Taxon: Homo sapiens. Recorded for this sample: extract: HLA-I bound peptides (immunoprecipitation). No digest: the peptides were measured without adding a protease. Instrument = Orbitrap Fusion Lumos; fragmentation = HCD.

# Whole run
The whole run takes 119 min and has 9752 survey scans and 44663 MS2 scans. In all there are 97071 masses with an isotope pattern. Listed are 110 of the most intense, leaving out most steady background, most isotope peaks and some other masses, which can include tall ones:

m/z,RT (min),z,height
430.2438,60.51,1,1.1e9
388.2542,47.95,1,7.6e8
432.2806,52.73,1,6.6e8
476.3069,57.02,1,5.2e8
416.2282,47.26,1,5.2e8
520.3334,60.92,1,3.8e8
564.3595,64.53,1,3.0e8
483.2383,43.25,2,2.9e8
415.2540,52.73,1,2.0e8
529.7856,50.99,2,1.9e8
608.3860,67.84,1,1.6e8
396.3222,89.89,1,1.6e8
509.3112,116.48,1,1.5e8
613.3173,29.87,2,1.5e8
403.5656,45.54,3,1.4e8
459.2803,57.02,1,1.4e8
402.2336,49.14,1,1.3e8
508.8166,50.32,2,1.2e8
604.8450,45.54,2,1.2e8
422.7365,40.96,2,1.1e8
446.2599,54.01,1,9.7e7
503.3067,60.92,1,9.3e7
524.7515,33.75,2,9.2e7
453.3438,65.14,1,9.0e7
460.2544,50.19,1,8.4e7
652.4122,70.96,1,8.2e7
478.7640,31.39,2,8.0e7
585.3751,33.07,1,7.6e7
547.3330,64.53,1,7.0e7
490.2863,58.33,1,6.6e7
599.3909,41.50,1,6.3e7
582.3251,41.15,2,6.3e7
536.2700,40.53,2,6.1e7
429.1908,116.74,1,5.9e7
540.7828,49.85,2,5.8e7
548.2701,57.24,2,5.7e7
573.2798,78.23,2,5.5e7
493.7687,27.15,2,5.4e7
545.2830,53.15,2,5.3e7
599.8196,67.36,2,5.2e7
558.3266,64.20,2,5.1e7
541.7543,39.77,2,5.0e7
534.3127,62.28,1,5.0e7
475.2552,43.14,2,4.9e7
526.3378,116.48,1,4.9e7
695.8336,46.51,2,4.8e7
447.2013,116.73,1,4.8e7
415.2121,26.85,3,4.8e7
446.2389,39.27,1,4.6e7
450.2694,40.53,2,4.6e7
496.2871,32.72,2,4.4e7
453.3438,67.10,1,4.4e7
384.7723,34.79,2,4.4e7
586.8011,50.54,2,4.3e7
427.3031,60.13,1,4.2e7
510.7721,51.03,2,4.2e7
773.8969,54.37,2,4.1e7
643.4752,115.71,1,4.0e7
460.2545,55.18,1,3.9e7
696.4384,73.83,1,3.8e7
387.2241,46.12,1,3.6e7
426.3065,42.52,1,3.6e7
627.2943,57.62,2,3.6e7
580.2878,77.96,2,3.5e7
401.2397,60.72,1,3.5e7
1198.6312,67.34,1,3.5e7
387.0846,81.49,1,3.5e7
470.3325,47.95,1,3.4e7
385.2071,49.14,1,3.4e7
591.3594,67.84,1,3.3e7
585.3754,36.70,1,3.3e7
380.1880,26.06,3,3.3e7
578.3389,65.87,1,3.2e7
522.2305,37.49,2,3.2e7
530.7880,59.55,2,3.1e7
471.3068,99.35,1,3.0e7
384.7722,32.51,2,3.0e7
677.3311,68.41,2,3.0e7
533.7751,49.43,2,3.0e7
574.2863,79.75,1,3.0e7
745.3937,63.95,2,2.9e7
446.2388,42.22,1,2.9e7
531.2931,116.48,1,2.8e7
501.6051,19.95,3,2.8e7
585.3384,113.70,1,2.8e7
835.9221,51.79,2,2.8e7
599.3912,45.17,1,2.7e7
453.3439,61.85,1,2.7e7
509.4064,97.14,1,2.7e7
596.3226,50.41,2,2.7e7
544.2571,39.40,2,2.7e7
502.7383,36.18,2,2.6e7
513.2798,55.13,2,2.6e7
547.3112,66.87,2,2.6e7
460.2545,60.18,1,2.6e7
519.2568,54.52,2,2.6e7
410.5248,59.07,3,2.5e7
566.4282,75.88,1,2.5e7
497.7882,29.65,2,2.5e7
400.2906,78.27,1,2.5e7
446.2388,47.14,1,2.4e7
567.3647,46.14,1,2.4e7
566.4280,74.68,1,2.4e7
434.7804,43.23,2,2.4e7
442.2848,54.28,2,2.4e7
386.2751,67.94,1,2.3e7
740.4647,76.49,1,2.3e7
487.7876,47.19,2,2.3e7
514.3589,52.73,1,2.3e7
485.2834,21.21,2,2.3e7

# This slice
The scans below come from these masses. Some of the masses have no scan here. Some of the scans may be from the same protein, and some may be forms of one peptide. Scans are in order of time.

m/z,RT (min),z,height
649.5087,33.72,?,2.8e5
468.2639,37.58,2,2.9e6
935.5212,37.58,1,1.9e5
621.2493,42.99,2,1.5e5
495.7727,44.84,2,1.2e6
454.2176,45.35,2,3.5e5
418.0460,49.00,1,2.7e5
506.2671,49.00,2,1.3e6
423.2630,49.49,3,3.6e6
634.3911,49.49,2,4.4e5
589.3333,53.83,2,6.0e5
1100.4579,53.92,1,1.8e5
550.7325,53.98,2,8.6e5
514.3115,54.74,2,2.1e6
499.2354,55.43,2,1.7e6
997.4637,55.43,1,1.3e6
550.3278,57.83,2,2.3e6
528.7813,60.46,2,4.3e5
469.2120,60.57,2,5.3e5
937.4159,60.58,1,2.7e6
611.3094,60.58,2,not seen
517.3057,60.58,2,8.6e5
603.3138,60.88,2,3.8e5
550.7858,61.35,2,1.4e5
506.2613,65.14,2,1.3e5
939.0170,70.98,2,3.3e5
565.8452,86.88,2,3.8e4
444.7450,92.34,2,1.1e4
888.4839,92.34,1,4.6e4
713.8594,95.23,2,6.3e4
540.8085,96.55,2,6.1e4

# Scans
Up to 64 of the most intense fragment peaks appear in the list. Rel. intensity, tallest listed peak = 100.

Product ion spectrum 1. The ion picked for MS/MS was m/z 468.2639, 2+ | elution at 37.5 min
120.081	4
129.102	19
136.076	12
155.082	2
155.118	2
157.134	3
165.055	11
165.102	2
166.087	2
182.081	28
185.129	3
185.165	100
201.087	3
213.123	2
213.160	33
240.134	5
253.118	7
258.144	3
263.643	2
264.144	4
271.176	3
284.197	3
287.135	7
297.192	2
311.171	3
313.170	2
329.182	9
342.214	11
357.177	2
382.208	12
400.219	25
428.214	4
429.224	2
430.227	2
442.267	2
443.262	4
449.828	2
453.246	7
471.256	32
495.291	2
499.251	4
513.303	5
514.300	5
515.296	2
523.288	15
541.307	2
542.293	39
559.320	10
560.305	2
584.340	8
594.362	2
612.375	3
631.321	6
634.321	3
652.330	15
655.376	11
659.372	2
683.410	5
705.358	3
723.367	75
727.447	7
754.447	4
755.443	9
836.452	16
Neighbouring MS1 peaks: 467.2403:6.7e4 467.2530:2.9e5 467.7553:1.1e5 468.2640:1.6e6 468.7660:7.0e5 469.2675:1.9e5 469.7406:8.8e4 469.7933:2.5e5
Leading candidate: VLAEKAAAY - very strong
Source protein: Fatty acid synthase (FASN, P49327)
What each peak is: Y immonium at 136.08; internal LA-CO at 157.13; y1 at 182.08; internal LA at 185.13; a2 at 185.17; internal AE at 201.09; b2 at 213.16; internal EK-H2O at 240.13; y2 at 253.12; internal EK at 258.14; internal KAA at 271.18; b3 at 284.20; internal AEK-H2O at 311.17; internal AEK at 329.18; internal KAAA at 342.21; internal AEKA at 400.22; internal LAEK at 442.27; y5 at 523.29; b6-H2O at 594.36; b6 at 612.38; y6-H2O at 634.32; y6 at 652.33; b7 at 683.41; y7-H2O at 705.36; y7 at 723.37; b8 at 754.45; y8 at 836.45

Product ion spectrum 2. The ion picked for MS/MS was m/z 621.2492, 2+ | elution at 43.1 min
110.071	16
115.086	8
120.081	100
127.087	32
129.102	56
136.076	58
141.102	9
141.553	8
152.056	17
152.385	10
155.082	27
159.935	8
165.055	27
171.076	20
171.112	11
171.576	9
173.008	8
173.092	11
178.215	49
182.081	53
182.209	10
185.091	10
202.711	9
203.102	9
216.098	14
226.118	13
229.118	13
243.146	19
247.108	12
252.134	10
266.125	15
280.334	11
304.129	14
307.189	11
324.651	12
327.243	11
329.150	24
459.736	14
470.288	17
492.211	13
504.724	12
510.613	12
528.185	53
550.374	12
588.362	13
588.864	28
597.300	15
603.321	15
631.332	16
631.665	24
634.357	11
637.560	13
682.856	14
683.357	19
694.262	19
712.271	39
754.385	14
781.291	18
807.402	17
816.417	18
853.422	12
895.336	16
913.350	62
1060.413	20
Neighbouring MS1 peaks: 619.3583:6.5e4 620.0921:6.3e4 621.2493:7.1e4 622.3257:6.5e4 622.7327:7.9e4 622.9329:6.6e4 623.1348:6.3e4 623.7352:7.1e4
Leading candidate: HQM[+15.9949]DPSSNFY - very strong
Source protein: Ras-GEF domain-containing family member 1B (RASGEF1B, Q0VAM2)
What each peak is: H immonium at 110.07; F immonium at 120.08; Y immonium at 136.08; y1 at 182.08; b2 at 266.13; y2 at 329.15; b4 at 528.19; b6-H2O at 694.26; b6 at 712.27; b7-H2O at 781.29; b8-H2O at 895.34; b8 at 913.35; b9 at 1060.41

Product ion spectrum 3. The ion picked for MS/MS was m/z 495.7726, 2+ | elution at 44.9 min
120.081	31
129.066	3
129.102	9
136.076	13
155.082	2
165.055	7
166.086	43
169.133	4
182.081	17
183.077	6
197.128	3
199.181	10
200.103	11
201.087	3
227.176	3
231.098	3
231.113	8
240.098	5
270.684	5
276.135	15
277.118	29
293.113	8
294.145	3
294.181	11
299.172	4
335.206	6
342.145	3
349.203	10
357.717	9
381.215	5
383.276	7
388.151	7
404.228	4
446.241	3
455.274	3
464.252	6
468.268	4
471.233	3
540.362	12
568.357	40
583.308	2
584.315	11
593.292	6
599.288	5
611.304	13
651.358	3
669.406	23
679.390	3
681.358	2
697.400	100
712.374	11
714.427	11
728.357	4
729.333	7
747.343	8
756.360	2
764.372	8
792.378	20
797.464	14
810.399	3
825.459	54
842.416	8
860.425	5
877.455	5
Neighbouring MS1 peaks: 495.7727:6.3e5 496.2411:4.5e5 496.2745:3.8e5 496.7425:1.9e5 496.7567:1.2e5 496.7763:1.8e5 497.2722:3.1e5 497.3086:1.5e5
Leading candidate: ILRGGAEQF - very strong
Source protein: T-complex protein 1 subunit eta (CCT7, Q99832)
What each peak is: F immonium at 120.08; internal GA at 129.07; y1 at 166.09; internal AE-H2O at 183.08; a2 at 199.18; internal AE at 201.09; b2 at 227.18; y2-H2O at 276.14; y2-NH3 at 277.12; y2 at 294.15; b7++ at 349.20; b3 at 383.28; b8-H2O++ at 404.23; a6 at 540.36; b6 at 568.36; a7 at 669.41; b7-H2O at 679.39; b7 at 697.40; y7-NH3 at 747.34; y7 at 764.37; a8 at 797.46; b8 at 825.46; y8-NH3 at 860.43; y8 at 877.46

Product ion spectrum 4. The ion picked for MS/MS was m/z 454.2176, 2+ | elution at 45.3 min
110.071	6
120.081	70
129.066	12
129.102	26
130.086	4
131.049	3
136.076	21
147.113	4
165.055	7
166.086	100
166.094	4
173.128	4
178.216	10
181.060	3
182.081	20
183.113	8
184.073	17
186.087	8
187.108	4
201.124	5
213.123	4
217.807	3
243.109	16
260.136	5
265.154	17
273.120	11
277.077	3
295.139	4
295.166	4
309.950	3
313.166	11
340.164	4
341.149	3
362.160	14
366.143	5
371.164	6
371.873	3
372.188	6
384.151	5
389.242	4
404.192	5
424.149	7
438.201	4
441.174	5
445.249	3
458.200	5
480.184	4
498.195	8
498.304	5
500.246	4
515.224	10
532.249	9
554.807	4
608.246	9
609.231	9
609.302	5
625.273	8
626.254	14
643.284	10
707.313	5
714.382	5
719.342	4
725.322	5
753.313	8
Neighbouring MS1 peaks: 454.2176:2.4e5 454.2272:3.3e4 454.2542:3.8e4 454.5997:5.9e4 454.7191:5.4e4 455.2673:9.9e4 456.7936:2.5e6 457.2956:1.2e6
Leading candidate: GANQSGQVF - very strong
Source protein: Calponin-2 (CNN2, Q99439)
What each peak is: F immonium at 120.08; b2 at 129.07; y1 at 166.09; internal AN at 186.09; b3 at 243.11; y2 at 265.15; internal QSG at 273.12; b4 at 371.16; internal SGQV at 372.19; b5-NH3 at 441.17; b5 at 458.20; b6-NH3 at 498.20; b6 at 515.22; b7-H2O at 625.27; b7-NH3 at 626.25; b7 at 643.28; b8-NH3 at 725.32

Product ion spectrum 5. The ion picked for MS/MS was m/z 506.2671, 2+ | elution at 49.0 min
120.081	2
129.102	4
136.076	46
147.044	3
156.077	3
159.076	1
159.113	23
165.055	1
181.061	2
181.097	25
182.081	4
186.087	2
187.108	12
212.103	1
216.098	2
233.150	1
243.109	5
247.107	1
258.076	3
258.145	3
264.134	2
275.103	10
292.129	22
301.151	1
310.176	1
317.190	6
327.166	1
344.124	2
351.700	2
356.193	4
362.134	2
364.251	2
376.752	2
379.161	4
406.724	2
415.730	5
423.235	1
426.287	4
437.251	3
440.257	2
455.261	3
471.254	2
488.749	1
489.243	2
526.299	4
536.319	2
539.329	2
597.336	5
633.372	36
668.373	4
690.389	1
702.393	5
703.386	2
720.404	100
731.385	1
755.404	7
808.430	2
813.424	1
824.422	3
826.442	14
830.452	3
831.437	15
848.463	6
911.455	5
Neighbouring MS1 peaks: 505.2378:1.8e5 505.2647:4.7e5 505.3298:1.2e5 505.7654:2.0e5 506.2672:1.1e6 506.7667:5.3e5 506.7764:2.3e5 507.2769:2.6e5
Leading candidate: YQSPVRVY - very strong
Source protein: SEC14-like protein 1 (SEC14L1, Q92503) (or a close relative)
What each peak is: Y immonium at 136.08; y1 at 182.08; internal QS at 216.10; a2 at 264.13; b2-NH3 at 275.10; b2 at 292.13; y5++ at 317.19; y6-H2O++ at 351.70; b3-NH3 at 362.13; b3 at 379.16; b7-H2O++ at 406.72; b7++ at 415.73; y3 at 437.25; y4 at 536.32; y5 at 633.37; y6-H2O at 702.39; a6 at 703.39; y6 at 720.40; b6 at 731.39; b7-NH3 at 813.42; b7 at 830.45; y7-NH3 at 831.44; y7 at 848.46

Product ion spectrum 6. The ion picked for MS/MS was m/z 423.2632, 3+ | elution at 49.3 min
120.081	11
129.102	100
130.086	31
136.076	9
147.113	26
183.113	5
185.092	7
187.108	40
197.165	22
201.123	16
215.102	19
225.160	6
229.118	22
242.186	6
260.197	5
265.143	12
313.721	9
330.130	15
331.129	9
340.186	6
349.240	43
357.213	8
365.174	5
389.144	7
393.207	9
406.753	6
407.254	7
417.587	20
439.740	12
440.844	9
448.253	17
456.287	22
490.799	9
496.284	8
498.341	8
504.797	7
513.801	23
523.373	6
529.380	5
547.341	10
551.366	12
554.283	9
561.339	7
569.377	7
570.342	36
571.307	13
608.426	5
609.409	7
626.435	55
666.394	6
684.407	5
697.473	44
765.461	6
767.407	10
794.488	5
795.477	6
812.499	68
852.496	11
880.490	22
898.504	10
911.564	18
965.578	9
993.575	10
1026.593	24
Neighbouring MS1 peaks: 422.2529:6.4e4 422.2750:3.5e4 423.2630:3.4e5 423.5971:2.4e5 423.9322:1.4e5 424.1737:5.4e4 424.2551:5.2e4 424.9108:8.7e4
Leading candidate: KLDVDAPRLLK - very strong
Source protein: SEC14-like protein 1 (SEC14L1, Q92503)
What each peak is: y1-H2O at 129.10; y1-NH3 at 130.09; y1 at 147.11; internal DV-CO at 187.11; internal LD-CO at 201.12; internal DV at 215.10; b2-NH3 at 225.16; internal LD at 229.12; b2 at 242.19; y2 at 260.20; y5++ at 313.72; internal DVD at 330.13; b3-NH3 at 340.19; y6++ at 349.24; b3 at 357.21; y7++ at 406.75; y7++ isotope at 407.25; prec-NH3+++ at 417.59; b8-NH3++ at 439.74; b8++ at 448.25; b9-NH3++ at 496.28; b9++ at 504.80; y9++ at 513.80; y4 at 529.38; b5-NH3 at 554.28; b10++ at 561.34; y10++ at 570.34; b5 at 571.31; y5-NH3 at 609.41; y5 at 626.44; y6 at 697.47; y7-H2O at 794.49; y7-NH3 at 795.48; y7 at 812.50; y8 at 911.56; y9 at 1026.59

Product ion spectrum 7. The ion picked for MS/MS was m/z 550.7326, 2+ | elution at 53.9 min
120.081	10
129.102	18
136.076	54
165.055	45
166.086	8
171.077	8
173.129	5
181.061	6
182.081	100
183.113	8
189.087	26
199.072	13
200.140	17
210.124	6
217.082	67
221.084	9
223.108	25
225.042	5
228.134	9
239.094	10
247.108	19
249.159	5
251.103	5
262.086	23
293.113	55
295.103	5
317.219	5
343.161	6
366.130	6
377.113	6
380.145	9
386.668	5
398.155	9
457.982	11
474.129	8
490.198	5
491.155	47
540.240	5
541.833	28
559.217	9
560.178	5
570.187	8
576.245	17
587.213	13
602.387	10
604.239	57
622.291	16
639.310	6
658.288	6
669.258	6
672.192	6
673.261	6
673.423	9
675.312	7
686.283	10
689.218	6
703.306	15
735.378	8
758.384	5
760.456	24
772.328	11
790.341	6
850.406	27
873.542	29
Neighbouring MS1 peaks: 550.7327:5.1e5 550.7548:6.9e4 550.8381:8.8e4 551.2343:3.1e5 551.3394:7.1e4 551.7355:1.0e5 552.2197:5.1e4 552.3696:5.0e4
Leading candidate: NM[+15.9949]NDLVSEY - very strong
Source protein: Tubulin beta chain (TUBB, P07437) (or a close relative)
What each peak is: Y immonium at 136.08; y1 at 182.08; internal SE-CO at 189.09; internal SE-H2O at 199.07; internal SE at 217.08; b2 at 262.09; y2-H2O at 293.11; internal NDL at 343.16; internal M[+15.9949]ND at 377.11; y3-H2O at 380.15; y3 at 398.16; b4-NH3 at 474.13; internal M[+15.9949]NDL at 490.20; b4 at 491.16; b5-CH4SO at 540.24; a5 at 576.25; b5-NH3 at 587.21; b5 at 604.24; b6-CH4SO at 639.31; a6 at 675.31; b6-NH3 at 686.28; b6 at 703.31; b7-H2O at 772.33; b7 at 790.34
Probable second peptide in the scan: SYDLANRDF (2+), giving y1 at 166.09; b2 at 251.10; b3 at 366.13; y5 at 622.29; y6 at 735.38; y7 at 850.41

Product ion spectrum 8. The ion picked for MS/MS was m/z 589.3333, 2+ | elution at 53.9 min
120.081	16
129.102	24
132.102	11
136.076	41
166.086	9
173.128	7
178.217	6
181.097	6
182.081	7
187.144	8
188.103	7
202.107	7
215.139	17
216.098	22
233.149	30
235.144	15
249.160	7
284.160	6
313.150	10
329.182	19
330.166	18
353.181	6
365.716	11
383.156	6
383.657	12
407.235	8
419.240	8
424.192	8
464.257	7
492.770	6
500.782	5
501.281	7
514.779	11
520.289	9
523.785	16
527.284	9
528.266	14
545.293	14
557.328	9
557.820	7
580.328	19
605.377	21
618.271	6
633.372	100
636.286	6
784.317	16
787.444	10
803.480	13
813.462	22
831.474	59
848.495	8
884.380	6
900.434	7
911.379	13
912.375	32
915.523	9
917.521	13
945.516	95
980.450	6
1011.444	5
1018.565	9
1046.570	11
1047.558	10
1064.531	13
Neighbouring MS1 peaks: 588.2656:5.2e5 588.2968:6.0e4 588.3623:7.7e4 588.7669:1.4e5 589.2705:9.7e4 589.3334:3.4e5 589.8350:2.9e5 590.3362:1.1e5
Leading candidate: YVRTLPTNTL - very strong
Source protein: Long-chain-fatty-acid--CoA ligase 1 (ACSL1, P33121)
What each peak is: y1 at 132.10; Y immonium at 136.08; internal TN-CO at 188.10; y2-H2O at 215.14; internal TN at 216.10; y2 at 233.15; a2 at 235.14; internal PTN at 313.15; y3-H2O at 329.18; y3-NH3 at 330.17; b6++ at 365.72; b7-H2O++ at 407.24; b3 at 419.24; b8-H2O++ at 464.26; b9-H2O++ at 514.78; b4 at 520.29; b9++ at 523.79; y5-H2O at 527.28; y5-NH3 at 528.27; y5 at 545.29; prec-H2O++ at 580.33; a5 at 605.38; b5 at 633.37; a7 at 803.48; b7-H2O at 813.46; b7 at 831.47; y8 at 915.52; a8 at 917.52; b8 at 945.52; a9 at 1018.57; b9 at 1046.57

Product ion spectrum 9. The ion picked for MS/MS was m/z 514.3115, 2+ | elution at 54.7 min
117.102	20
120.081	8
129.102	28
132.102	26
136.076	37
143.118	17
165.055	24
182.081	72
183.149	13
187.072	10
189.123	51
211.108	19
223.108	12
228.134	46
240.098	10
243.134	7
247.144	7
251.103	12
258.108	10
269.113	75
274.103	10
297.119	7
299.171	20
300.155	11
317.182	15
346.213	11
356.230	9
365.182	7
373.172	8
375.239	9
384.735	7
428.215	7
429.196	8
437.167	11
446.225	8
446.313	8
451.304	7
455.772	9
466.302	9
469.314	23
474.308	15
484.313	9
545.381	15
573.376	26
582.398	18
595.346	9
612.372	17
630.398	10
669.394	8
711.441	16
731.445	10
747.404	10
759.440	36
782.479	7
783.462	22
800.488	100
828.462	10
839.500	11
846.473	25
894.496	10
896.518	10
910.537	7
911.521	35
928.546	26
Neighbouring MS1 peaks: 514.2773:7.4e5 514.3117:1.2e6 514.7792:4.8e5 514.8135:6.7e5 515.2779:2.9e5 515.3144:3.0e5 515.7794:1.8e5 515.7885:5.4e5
Leading candidate: VQKLLEQGL - very strong
Source protein: Fatty acid synthase (FASN, P49327)
What each peak is: y1 at 132.10; y2 at 189.12; b2-NH3 at 211.11; b2 at 228.13; internal EQ-H2O at 240.10; internal LE at 243.13; internal EQ at 258.11; y3-H2O at 299.17; y3-NH3 at 300.16; y3 at 317.18; b3 at 356.23; y4-H2O at 428.22; y4-NH3 at 429.20; y4 at 446.23; b4-H2O at 451.30; y8-H2O++ at 455.77; b4 at 469.31; internal KLLE at 484.31; b5 at 582.40; b6 at 711.44; y7-H2O at 782.48; y7-NH3 at 783.46; y7 at 800.49; b7 at 839.50; b8 at 896.52; y8-H2O at 910.54; y8-NH3 at 911.52; y8 at 928.55

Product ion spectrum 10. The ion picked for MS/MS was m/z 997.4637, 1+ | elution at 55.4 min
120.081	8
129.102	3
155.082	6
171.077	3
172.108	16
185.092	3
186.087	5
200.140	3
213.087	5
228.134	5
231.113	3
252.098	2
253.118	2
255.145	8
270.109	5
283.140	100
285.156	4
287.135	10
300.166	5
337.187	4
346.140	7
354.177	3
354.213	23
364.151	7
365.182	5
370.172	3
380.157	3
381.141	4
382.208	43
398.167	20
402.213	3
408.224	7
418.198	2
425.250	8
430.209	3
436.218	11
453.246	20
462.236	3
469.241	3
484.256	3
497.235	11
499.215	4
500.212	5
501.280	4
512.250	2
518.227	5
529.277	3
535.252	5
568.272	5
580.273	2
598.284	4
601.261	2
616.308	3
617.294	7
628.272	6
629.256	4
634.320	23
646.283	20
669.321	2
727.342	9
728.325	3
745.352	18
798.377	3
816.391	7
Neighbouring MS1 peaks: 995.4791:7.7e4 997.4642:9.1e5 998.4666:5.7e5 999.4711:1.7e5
Leading candidate: FTDPGQVAY - very strong
Source protein: PR domain zinc finger protein 10 (PRDM10, Q9NQV6)
What each peak is: F immonium at 120.08; y2 at 253.12; internal DPG at 270.11; internal PGQ at 283.14; internal GQV at 285.16; b3 at 364.15; internal PGQV at 382.21; internal DPGQ at 398.17; internal PGQVA at 453.25; y4-H2O at 462.24; b5-H2O at 500.21; b5 at 518.23; y6-NH3 at 617.29; b6-H2O at 628.27; b6-NH3 at 629.26; y6 at 634.32; b6 at 646.28; b7-H2O at 727.34; b7-NH3 at 728.33; b7 at 745.35; b8-H2O at 798.38; b8 at 816.39

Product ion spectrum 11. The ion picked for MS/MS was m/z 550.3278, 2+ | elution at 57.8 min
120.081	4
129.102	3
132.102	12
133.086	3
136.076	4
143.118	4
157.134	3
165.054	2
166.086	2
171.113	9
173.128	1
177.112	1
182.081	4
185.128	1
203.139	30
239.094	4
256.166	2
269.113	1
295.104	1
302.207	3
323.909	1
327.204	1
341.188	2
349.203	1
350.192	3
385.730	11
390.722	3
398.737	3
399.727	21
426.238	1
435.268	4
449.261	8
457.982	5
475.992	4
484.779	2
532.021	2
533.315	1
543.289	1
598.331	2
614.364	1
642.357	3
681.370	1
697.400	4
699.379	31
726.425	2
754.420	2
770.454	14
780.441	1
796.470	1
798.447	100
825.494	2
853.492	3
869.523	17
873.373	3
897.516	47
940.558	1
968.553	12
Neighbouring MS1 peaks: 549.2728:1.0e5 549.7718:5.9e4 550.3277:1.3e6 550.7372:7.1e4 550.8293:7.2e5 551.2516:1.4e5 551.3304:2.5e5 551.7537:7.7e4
Leading candidate: TPRSTVGVVAL - very strong
Source protein: Kelch-like protein 4 (KLHL4, Q9C0H6)
What each peak is: y1 at 132.10; a2 at 171.11; y2-H2O at 185.13; y2 at 203.14; internal VGV at 256.17; y3 at 302.21; internal GVVA at 327.20; b7-H2O++ at 341.19; b7++ at 350.19; b8-H2O++ at 390.72; b8++ at 399.73; b9++ at 449.26; b10++ at 484.78; b5 at 543.29; internal PRSTVG at 598.33; a6 at 614.36; b6 at 642.36; b7-H2O at 681.37; b7 at 699.38; a8 at 770.45; b8-H2O at 780.44; b8 at 798.45; a9 at 869.52; b9 at 897.52; a10 at 940.56; b10 at 968.55

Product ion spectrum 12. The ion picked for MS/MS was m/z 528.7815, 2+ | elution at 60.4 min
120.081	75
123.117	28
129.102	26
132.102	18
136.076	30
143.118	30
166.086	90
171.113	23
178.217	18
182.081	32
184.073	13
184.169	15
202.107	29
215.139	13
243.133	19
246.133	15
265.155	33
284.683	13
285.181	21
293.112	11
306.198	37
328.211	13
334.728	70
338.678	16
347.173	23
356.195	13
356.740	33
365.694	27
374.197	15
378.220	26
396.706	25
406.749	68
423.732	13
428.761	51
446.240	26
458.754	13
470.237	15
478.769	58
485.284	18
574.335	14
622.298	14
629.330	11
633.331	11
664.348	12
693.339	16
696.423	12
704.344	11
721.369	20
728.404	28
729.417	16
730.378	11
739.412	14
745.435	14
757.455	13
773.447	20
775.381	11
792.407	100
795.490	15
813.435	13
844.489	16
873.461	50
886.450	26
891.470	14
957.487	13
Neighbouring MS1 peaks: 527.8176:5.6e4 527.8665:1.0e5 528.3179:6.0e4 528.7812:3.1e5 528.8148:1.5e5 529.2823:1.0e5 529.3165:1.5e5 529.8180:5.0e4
Leading candidate: VAM[+15.9949]KFAQVF - very strong
Source protein: Sterol O-acyltransferase 1 (SOAT1, P35610)
What each peak is: F immonium at 120.08; a2 at 143.12; y1 at 166.09; b2 at 171.11; y2 at 265.16; internal AM[+15.9949]K at 347.17; b7++ at 396.71; b4 at 446.24; b6 at 664.35; b7-CH4SO at 728.40; y6 at 739.41; b7-NH3 at 775.38; b7 at 792.41; b8-H2O at 873.46; y7 at 886.45; b8 at 891.47; y8 at 957.49

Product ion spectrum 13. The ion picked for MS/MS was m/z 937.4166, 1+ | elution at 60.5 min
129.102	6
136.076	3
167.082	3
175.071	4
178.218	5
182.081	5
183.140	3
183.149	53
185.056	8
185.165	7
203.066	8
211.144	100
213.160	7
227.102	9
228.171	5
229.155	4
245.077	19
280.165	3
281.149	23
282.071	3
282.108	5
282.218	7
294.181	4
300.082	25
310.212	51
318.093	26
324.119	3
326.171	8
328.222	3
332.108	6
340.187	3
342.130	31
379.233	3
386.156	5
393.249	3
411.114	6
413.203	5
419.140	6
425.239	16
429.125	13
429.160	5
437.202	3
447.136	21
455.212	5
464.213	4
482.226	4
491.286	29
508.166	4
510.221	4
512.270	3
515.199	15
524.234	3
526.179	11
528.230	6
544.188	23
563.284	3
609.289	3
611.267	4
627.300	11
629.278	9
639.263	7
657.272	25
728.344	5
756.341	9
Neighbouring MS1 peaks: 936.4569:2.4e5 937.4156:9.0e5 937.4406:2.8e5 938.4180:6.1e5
Leading candidate: DSDEPLVY - very strong
Source protein: Long-chain-fatty-acid--CoA ligase 1 (ACSL1, P33121)
What each peak is: Y immonium at 136.08; a2 at 175.07; y1 at 182.08; b2 at 203.07; y2 at 281.15; internal PLV at 310.21; b3 at 318.09; internal DEP-H2O at 324.12; internal SDE at 332.11; internal EPL at 340.19; internal DEP at 342.13; a4 at 419.14; b4-H2O at 429.13; internal SDEP at 429.16; b4 at 447.14; internal DEPL at 455.21; y4 at 491.29; b5-H2O at 526.18; b5 at 544.19; a6 at 629.28; b6-H2O at 639.26; b6 at 657.27; a7 at 728.34; b7 at 756.34

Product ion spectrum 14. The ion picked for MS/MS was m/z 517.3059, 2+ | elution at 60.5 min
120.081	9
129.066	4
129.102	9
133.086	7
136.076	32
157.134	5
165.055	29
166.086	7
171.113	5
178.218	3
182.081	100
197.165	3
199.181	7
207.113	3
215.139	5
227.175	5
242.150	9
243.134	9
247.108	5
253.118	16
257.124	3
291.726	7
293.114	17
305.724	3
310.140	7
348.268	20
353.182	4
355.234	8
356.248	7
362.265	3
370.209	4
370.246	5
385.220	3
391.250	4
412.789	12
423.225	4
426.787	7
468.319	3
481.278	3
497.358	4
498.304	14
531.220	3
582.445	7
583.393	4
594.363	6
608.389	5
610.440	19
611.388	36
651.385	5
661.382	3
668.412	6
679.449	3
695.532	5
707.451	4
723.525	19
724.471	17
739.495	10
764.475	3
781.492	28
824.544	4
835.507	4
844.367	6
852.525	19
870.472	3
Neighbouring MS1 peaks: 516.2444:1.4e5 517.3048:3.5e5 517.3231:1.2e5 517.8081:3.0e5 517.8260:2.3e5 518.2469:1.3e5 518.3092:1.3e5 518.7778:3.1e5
Leading candidate: KQQLLIGAY - very strong
Source protein: T-complex protein 1 subunit eta (CCT7, Q99832)
What each peak is: internal GA at 129.07; Y immonium at 136.08; internal IG at 171.11; y1 at 182.08; internal LL-CO at 199.18; internal LL at 227.18; internal QL at 242.15; y2 at 253.12; internal QQ at 257.12; y3 at 310.14; internal QLL at 355.23; internal QQL at 370.21; b3 at 385.22; b7++ at 391.25; y4 at 423.23; internal QLLI at 468.32; b4-NH3 at 481.28; b4 at 498.30; a5 at 583.39; b5-NH3 at 594.36; b5 at 611.39; b6-NH3 at 707.45; b6 at 724.47; b7 at 781.49; b8-NH3 at 835.51; b8 at 852.53

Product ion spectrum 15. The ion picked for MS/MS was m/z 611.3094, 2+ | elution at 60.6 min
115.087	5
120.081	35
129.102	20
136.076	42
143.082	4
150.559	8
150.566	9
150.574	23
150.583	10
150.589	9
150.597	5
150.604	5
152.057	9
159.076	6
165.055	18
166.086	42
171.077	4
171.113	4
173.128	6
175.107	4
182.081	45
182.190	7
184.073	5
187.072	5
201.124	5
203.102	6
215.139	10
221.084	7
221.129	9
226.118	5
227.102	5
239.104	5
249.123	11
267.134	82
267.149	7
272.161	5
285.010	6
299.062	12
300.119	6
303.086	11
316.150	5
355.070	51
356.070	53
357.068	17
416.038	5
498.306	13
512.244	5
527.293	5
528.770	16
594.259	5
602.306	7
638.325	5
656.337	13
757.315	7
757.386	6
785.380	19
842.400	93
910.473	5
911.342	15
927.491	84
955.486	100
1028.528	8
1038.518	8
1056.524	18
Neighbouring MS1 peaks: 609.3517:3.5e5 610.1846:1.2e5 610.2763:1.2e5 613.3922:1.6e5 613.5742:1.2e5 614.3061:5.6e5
Leading candidate: RQLEEEGITF - very strong
Source protein: SEC14-like protein 1 (SEC14L1, Q92503)
What each peak is: F immonium at 120.08; internal EG-CO at 159.08; y1 at 166.09; internal GI at 171.11; internal EG at 187.07; internal IT at 215.14; y2-H2O at 249.12; y2 at 267.13; internal GIT at 272.16; b4 at 527.29; b9++ at 528.77; prec-H2O++ at 602.31; b5-H2O at 638.33; b5 at 656.34; a6 at 757.39; b6 at 785.38; b7 at 842.40; a8 at 927.49; b8 at 955.49; b9-H2O at 1038.52; b9 at 1056.52

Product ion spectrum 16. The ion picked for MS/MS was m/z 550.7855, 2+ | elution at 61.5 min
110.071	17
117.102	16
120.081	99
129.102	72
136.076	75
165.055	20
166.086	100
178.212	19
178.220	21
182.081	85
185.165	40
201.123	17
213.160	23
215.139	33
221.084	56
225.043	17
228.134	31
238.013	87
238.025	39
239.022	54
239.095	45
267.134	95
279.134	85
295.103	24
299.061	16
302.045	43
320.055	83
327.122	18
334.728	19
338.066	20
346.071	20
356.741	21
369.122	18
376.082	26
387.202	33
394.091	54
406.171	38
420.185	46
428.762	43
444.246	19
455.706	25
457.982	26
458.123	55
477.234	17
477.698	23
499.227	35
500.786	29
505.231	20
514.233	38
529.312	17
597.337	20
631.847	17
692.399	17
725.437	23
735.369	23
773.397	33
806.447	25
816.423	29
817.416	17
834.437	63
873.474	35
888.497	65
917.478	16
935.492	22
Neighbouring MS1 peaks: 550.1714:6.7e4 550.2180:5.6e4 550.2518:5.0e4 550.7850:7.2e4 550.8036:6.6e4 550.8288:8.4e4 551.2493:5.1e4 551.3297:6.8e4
Leading candidate: KLNYDTVTF - moderate / KVYSEAGVTF - very weak
The fragments do not clearly separate these candidates.
Source protein: E3 ubiquitin-protein ligase RBBP6 (RBBP6, Q7Z6E9), if the peptide is right
What each peak is, taking the likeliest candidate: F immonium at 120.08; Y immonium at 136.08; y1 at 166.09; y2 at 267.13; b6 at 735.37; a7 at 806.45; b7-H2O at 816.42; b7-NH3 at 817.42; b7 at 834.44; b8-H2O at 917.48; b8 at 935.49

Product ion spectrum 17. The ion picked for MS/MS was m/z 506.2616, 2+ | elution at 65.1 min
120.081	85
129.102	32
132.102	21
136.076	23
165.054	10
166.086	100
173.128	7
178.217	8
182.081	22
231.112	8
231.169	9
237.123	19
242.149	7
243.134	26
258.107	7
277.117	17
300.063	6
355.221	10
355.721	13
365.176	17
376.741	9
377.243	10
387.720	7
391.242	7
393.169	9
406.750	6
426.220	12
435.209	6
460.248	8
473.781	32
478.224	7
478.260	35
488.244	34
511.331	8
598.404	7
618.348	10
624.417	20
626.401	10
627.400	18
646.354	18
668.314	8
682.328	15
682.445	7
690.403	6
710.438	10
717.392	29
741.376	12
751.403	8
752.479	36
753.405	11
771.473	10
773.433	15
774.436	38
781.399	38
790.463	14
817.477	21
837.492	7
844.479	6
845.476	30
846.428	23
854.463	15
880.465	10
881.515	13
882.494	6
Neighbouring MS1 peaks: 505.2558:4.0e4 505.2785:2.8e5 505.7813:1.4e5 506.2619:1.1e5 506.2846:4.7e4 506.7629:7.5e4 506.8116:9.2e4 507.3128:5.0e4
Leading candidate: KLAEFGAEF - strong
Source protein: Bis(monoacylglycero)phosphate synthase CLN5 (CLN5, O75503)
What each peak is: F immonium at 120.08; y1 at 166.09; internal GAE at 258.11; y2-H2O at 277.12; b6 at 646.35; b7 at 717.39; b8 at 846.43

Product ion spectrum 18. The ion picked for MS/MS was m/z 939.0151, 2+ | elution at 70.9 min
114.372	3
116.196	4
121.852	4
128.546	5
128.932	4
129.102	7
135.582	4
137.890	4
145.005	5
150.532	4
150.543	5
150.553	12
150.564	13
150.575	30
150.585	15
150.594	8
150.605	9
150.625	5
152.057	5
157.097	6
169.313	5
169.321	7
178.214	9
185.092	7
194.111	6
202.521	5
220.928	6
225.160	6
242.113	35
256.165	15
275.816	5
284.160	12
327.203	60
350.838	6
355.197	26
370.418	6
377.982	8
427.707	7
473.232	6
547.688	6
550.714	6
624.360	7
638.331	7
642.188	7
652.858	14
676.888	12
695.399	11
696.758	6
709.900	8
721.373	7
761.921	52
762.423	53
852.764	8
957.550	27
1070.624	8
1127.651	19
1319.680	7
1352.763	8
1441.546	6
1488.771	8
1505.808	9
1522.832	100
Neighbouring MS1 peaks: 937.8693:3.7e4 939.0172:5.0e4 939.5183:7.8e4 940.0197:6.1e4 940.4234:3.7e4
Leading candidate: unknown

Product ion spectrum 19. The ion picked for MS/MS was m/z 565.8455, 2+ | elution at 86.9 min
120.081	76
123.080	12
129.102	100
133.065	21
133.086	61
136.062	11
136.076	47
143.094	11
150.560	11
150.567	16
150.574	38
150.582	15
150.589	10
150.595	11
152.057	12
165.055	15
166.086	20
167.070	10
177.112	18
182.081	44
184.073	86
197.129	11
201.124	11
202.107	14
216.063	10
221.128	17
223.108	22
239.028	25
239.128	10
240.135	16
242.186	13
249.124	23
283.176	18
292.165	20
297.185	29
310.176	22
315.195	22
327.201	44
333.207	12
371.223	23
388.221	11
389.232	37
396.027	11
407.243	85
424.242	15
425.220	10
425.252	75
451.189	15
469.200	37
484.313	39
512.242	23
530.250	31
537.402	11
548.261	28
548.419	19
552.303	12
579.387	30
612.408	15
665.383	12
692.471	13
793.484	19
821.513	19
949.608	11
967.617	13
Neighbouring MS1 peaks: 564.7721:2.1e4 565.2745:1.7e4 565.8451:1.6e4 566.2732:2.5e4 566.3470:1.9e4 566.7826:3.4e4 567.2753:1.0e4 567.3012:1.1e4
Leading candidate: [-17.0265]-QIIKLLEKY - very strong
Source protein: Ankyrin repeat domain-containing protein 50 (ANKRD50, Q9ULJ7)
What each peak is: Y immonium at 136.08; y1 at 182.08; a2 at 197.13; y2-H2O at 292.17; y2 at 310.18; y4 at 552.30; b5 at 579.39; y5 at 665.38; b6 at 692.47; y6 at 793.48; b7 at 821.51; b8 at 949.61

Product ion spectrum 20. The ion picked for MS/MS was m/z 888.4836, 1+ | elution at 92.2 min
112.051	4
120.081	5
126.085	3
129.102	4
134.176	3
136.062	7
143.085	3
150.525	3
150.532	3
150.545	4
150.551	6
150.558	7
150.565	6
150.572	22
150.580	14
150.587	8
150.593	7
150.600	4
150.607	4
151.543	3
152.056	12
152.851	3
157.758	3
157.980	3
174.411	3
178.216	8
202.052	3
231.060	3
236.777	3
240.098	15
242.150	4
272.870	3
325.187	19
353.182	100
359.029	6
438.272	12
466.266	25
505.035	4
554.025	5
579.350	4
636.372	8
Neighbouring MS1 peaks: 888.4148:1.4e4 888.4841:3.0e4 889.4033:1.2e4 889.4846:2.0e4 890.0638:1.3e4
Compared with scan 14, this peptide measures about 145.12 Da lighter. Moved by the same mass: scan 14's b3 to 240.10 (b2 here), b4 to 353.18 (b3 here), b5 to 466.27 (b4 here), b6 to 579.35 (b5 here), b7 to 636.37 (b6 here).
Leading candidate: [-17.0265]-QQLLIGAY - strong
Source protein: T-complex protein 1 subunit eta (CCT7, Q99832)
What each peak is: b2 at 240.10; internal QL at 242.15; a3 at 325.19; b3 at 353.18; a4 at 438.27; b4 at 466.27; b5 at 579.35; b6 at 636.37

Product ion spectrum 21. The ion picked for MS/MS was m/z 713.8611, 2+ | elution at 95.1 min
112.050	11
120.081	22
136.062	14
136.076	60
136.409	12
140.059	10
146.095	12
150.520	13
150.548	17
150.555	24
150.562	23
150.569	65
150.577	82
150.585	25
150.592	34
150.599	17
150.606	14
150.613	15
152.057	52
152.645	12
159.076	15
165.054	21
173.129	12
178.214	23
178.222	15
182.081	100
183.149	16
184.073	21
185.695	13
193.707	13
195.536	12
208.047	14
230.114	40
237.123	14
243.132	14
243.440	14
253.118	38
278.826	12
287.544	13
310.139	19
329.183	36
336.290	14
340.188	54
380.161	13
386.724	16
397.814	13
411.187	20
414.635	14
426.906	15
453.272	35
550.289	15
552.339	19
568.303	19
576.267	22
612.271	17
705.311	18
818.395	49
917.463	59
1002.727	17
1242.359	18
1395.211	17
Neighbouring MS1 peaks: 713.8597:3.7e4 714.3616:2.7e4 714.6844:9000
Leading candidate: YSDPLELVVTGAY - very strong
Source protein: Leukocyte immunoglobulin-like receptor subfamily A member 2 (LILRA2, Q8N149)
What each peak is: Y immonium at 136.08; y1 at 182.08; internal TGA at 230.11; y2 at 253.12; y3 at 310.14; internal VTGA at 329.18; internal PLE at 340.19; y4 at 411.19; internal PLEL at 453.27; internal PLELV at 552.34; b5 at 576.27; b6 at 705.31; b7 at 818.40; b8 at 917.46

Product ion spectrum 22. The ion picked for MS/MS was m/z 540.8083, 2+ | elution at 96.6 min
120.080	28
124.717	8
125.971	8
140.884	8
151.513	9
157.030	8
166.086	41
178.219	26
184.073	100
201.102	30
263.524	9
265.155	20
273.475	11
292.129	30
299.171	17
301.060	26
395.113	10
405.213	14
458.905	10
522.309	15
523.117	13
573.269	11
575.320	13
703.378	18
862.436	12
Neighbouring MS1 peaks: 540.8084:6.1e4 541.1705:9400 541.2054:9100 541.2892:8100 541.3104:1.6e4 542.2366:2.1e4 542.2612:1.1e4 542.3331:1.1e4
Leading candidate: YQILQGIVF - very strong
Source protein: Cyclin-dependent kinase 1 (CDK1, P06493)
What each peak is: F immonium at 120.08; y1 at 166.09; y2 at 265.16; b2 at 292.13; internal LQG at 299.17; b3 at 405.21; b6 at 703.38

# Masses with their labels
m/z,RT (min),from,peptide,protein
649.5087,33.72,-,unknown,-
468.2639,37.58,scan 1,VLAEKAAAY,FASN
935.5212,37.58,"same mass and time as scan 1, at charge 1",VLAEKAAAY,FASN
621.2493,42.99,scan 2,HQM[+15.9949]DPSSNFY,RASGEF1B
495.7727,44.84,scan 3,ILRGGAEQF,CCT7
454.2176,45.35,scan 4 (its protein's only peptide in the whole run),GANQSGQVF,CNN2 (rests on one peptide)
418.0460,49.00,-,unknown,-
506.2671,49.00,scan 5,YQSPVRVY,SEC14L1 (or a close relative)
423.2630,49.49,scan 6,KLDVDAPRLLK,SEC14L1
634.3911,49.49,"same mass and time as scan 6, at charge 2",KLDVDAPRLLK,SEC14L1
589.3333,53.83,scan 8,YVRTLPTNTL,ACSL1
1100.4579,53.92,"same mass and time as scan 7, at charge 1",NM[+15.9949]NDLVSEY,TUBB (or a close relative)
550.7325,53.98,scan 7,NM[+15.9949]NDLVSEY,TUBB (or a close relative)
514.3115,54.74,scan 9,VQKLLEQGL,FASN
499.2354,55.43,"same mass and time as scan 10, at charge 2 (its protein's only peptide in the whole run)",FTDPGQVAY,PRDM10 (rests on one peptide)
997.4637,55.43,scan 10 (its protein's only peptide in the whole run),FTDPGQVAY,PRDM10 (rests on one peptide)
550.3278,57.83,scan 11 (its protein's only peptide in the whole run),TPRSTVGVVAL,KLHL4 (rests on one peptide)
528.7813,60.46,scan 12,VAM[+15.9949]KFAQVF,SOAT1
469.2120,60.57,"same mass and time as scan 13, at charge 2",DSDEPLVY,ACSL1
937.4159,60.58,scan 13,DSDEPLVY,ACSL1
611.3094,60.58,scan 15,RQLEEEGITF,SEC14L1
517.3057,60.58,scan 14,KQQLLIGAY,CCT7
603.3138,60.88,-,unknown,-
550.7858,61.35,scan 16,KLNYDTVTF (uncertain),"RBBP6, if the peptide is right"
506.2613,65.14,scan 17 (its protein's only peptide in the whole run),KLAEFGAEF,CLN5 (rests on one peptide)
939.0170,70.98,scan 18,unknown,-
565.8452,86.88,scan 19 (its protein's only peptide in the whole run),[-17.0265]-QIIKLLEKY,ANKRD50 (rests on one peptide)
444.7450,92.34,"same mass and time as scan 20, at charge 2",[-17.0265]-QQLLIGAY,CCT7
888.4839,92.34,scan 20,[-17.0265]-QQLLIGAY,CCT7
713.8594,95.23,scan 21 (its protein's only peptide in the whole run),YSDPLELVVTGAY,LILRA2 (rests on one peptide)
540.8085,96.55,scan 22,YQILQGIVF,CDK1

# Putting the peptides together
- Scans 1 and 9: 2 peptides of Fatty acid synthase (FASN, P49327). These scans cover residues 434-442 and 2110-2118 of its 2511 residues.
- Scans 3, 14 and 20: 3 peptides of T-complex protein 1 subunit eta (CCT7, Q99832). These scans cover residues 373-381 and 430-438 of its 543 residues.
- Scans 5, 6 and 15: 3 peptides of SEC14-like protein 1 (SEC14L1, Q92503). These scans cover residues 5-12, 60-70 and 168-177 of its 715 residues. 1 of the peptides could also come from a close relative.
- Scans 8 and 13: 2 peptides of Long-chain-fatty-acid--CoA ligase 1 (ACSL1, P33121). These scans cover residues 21-30 and 77-84 of its 698 residues.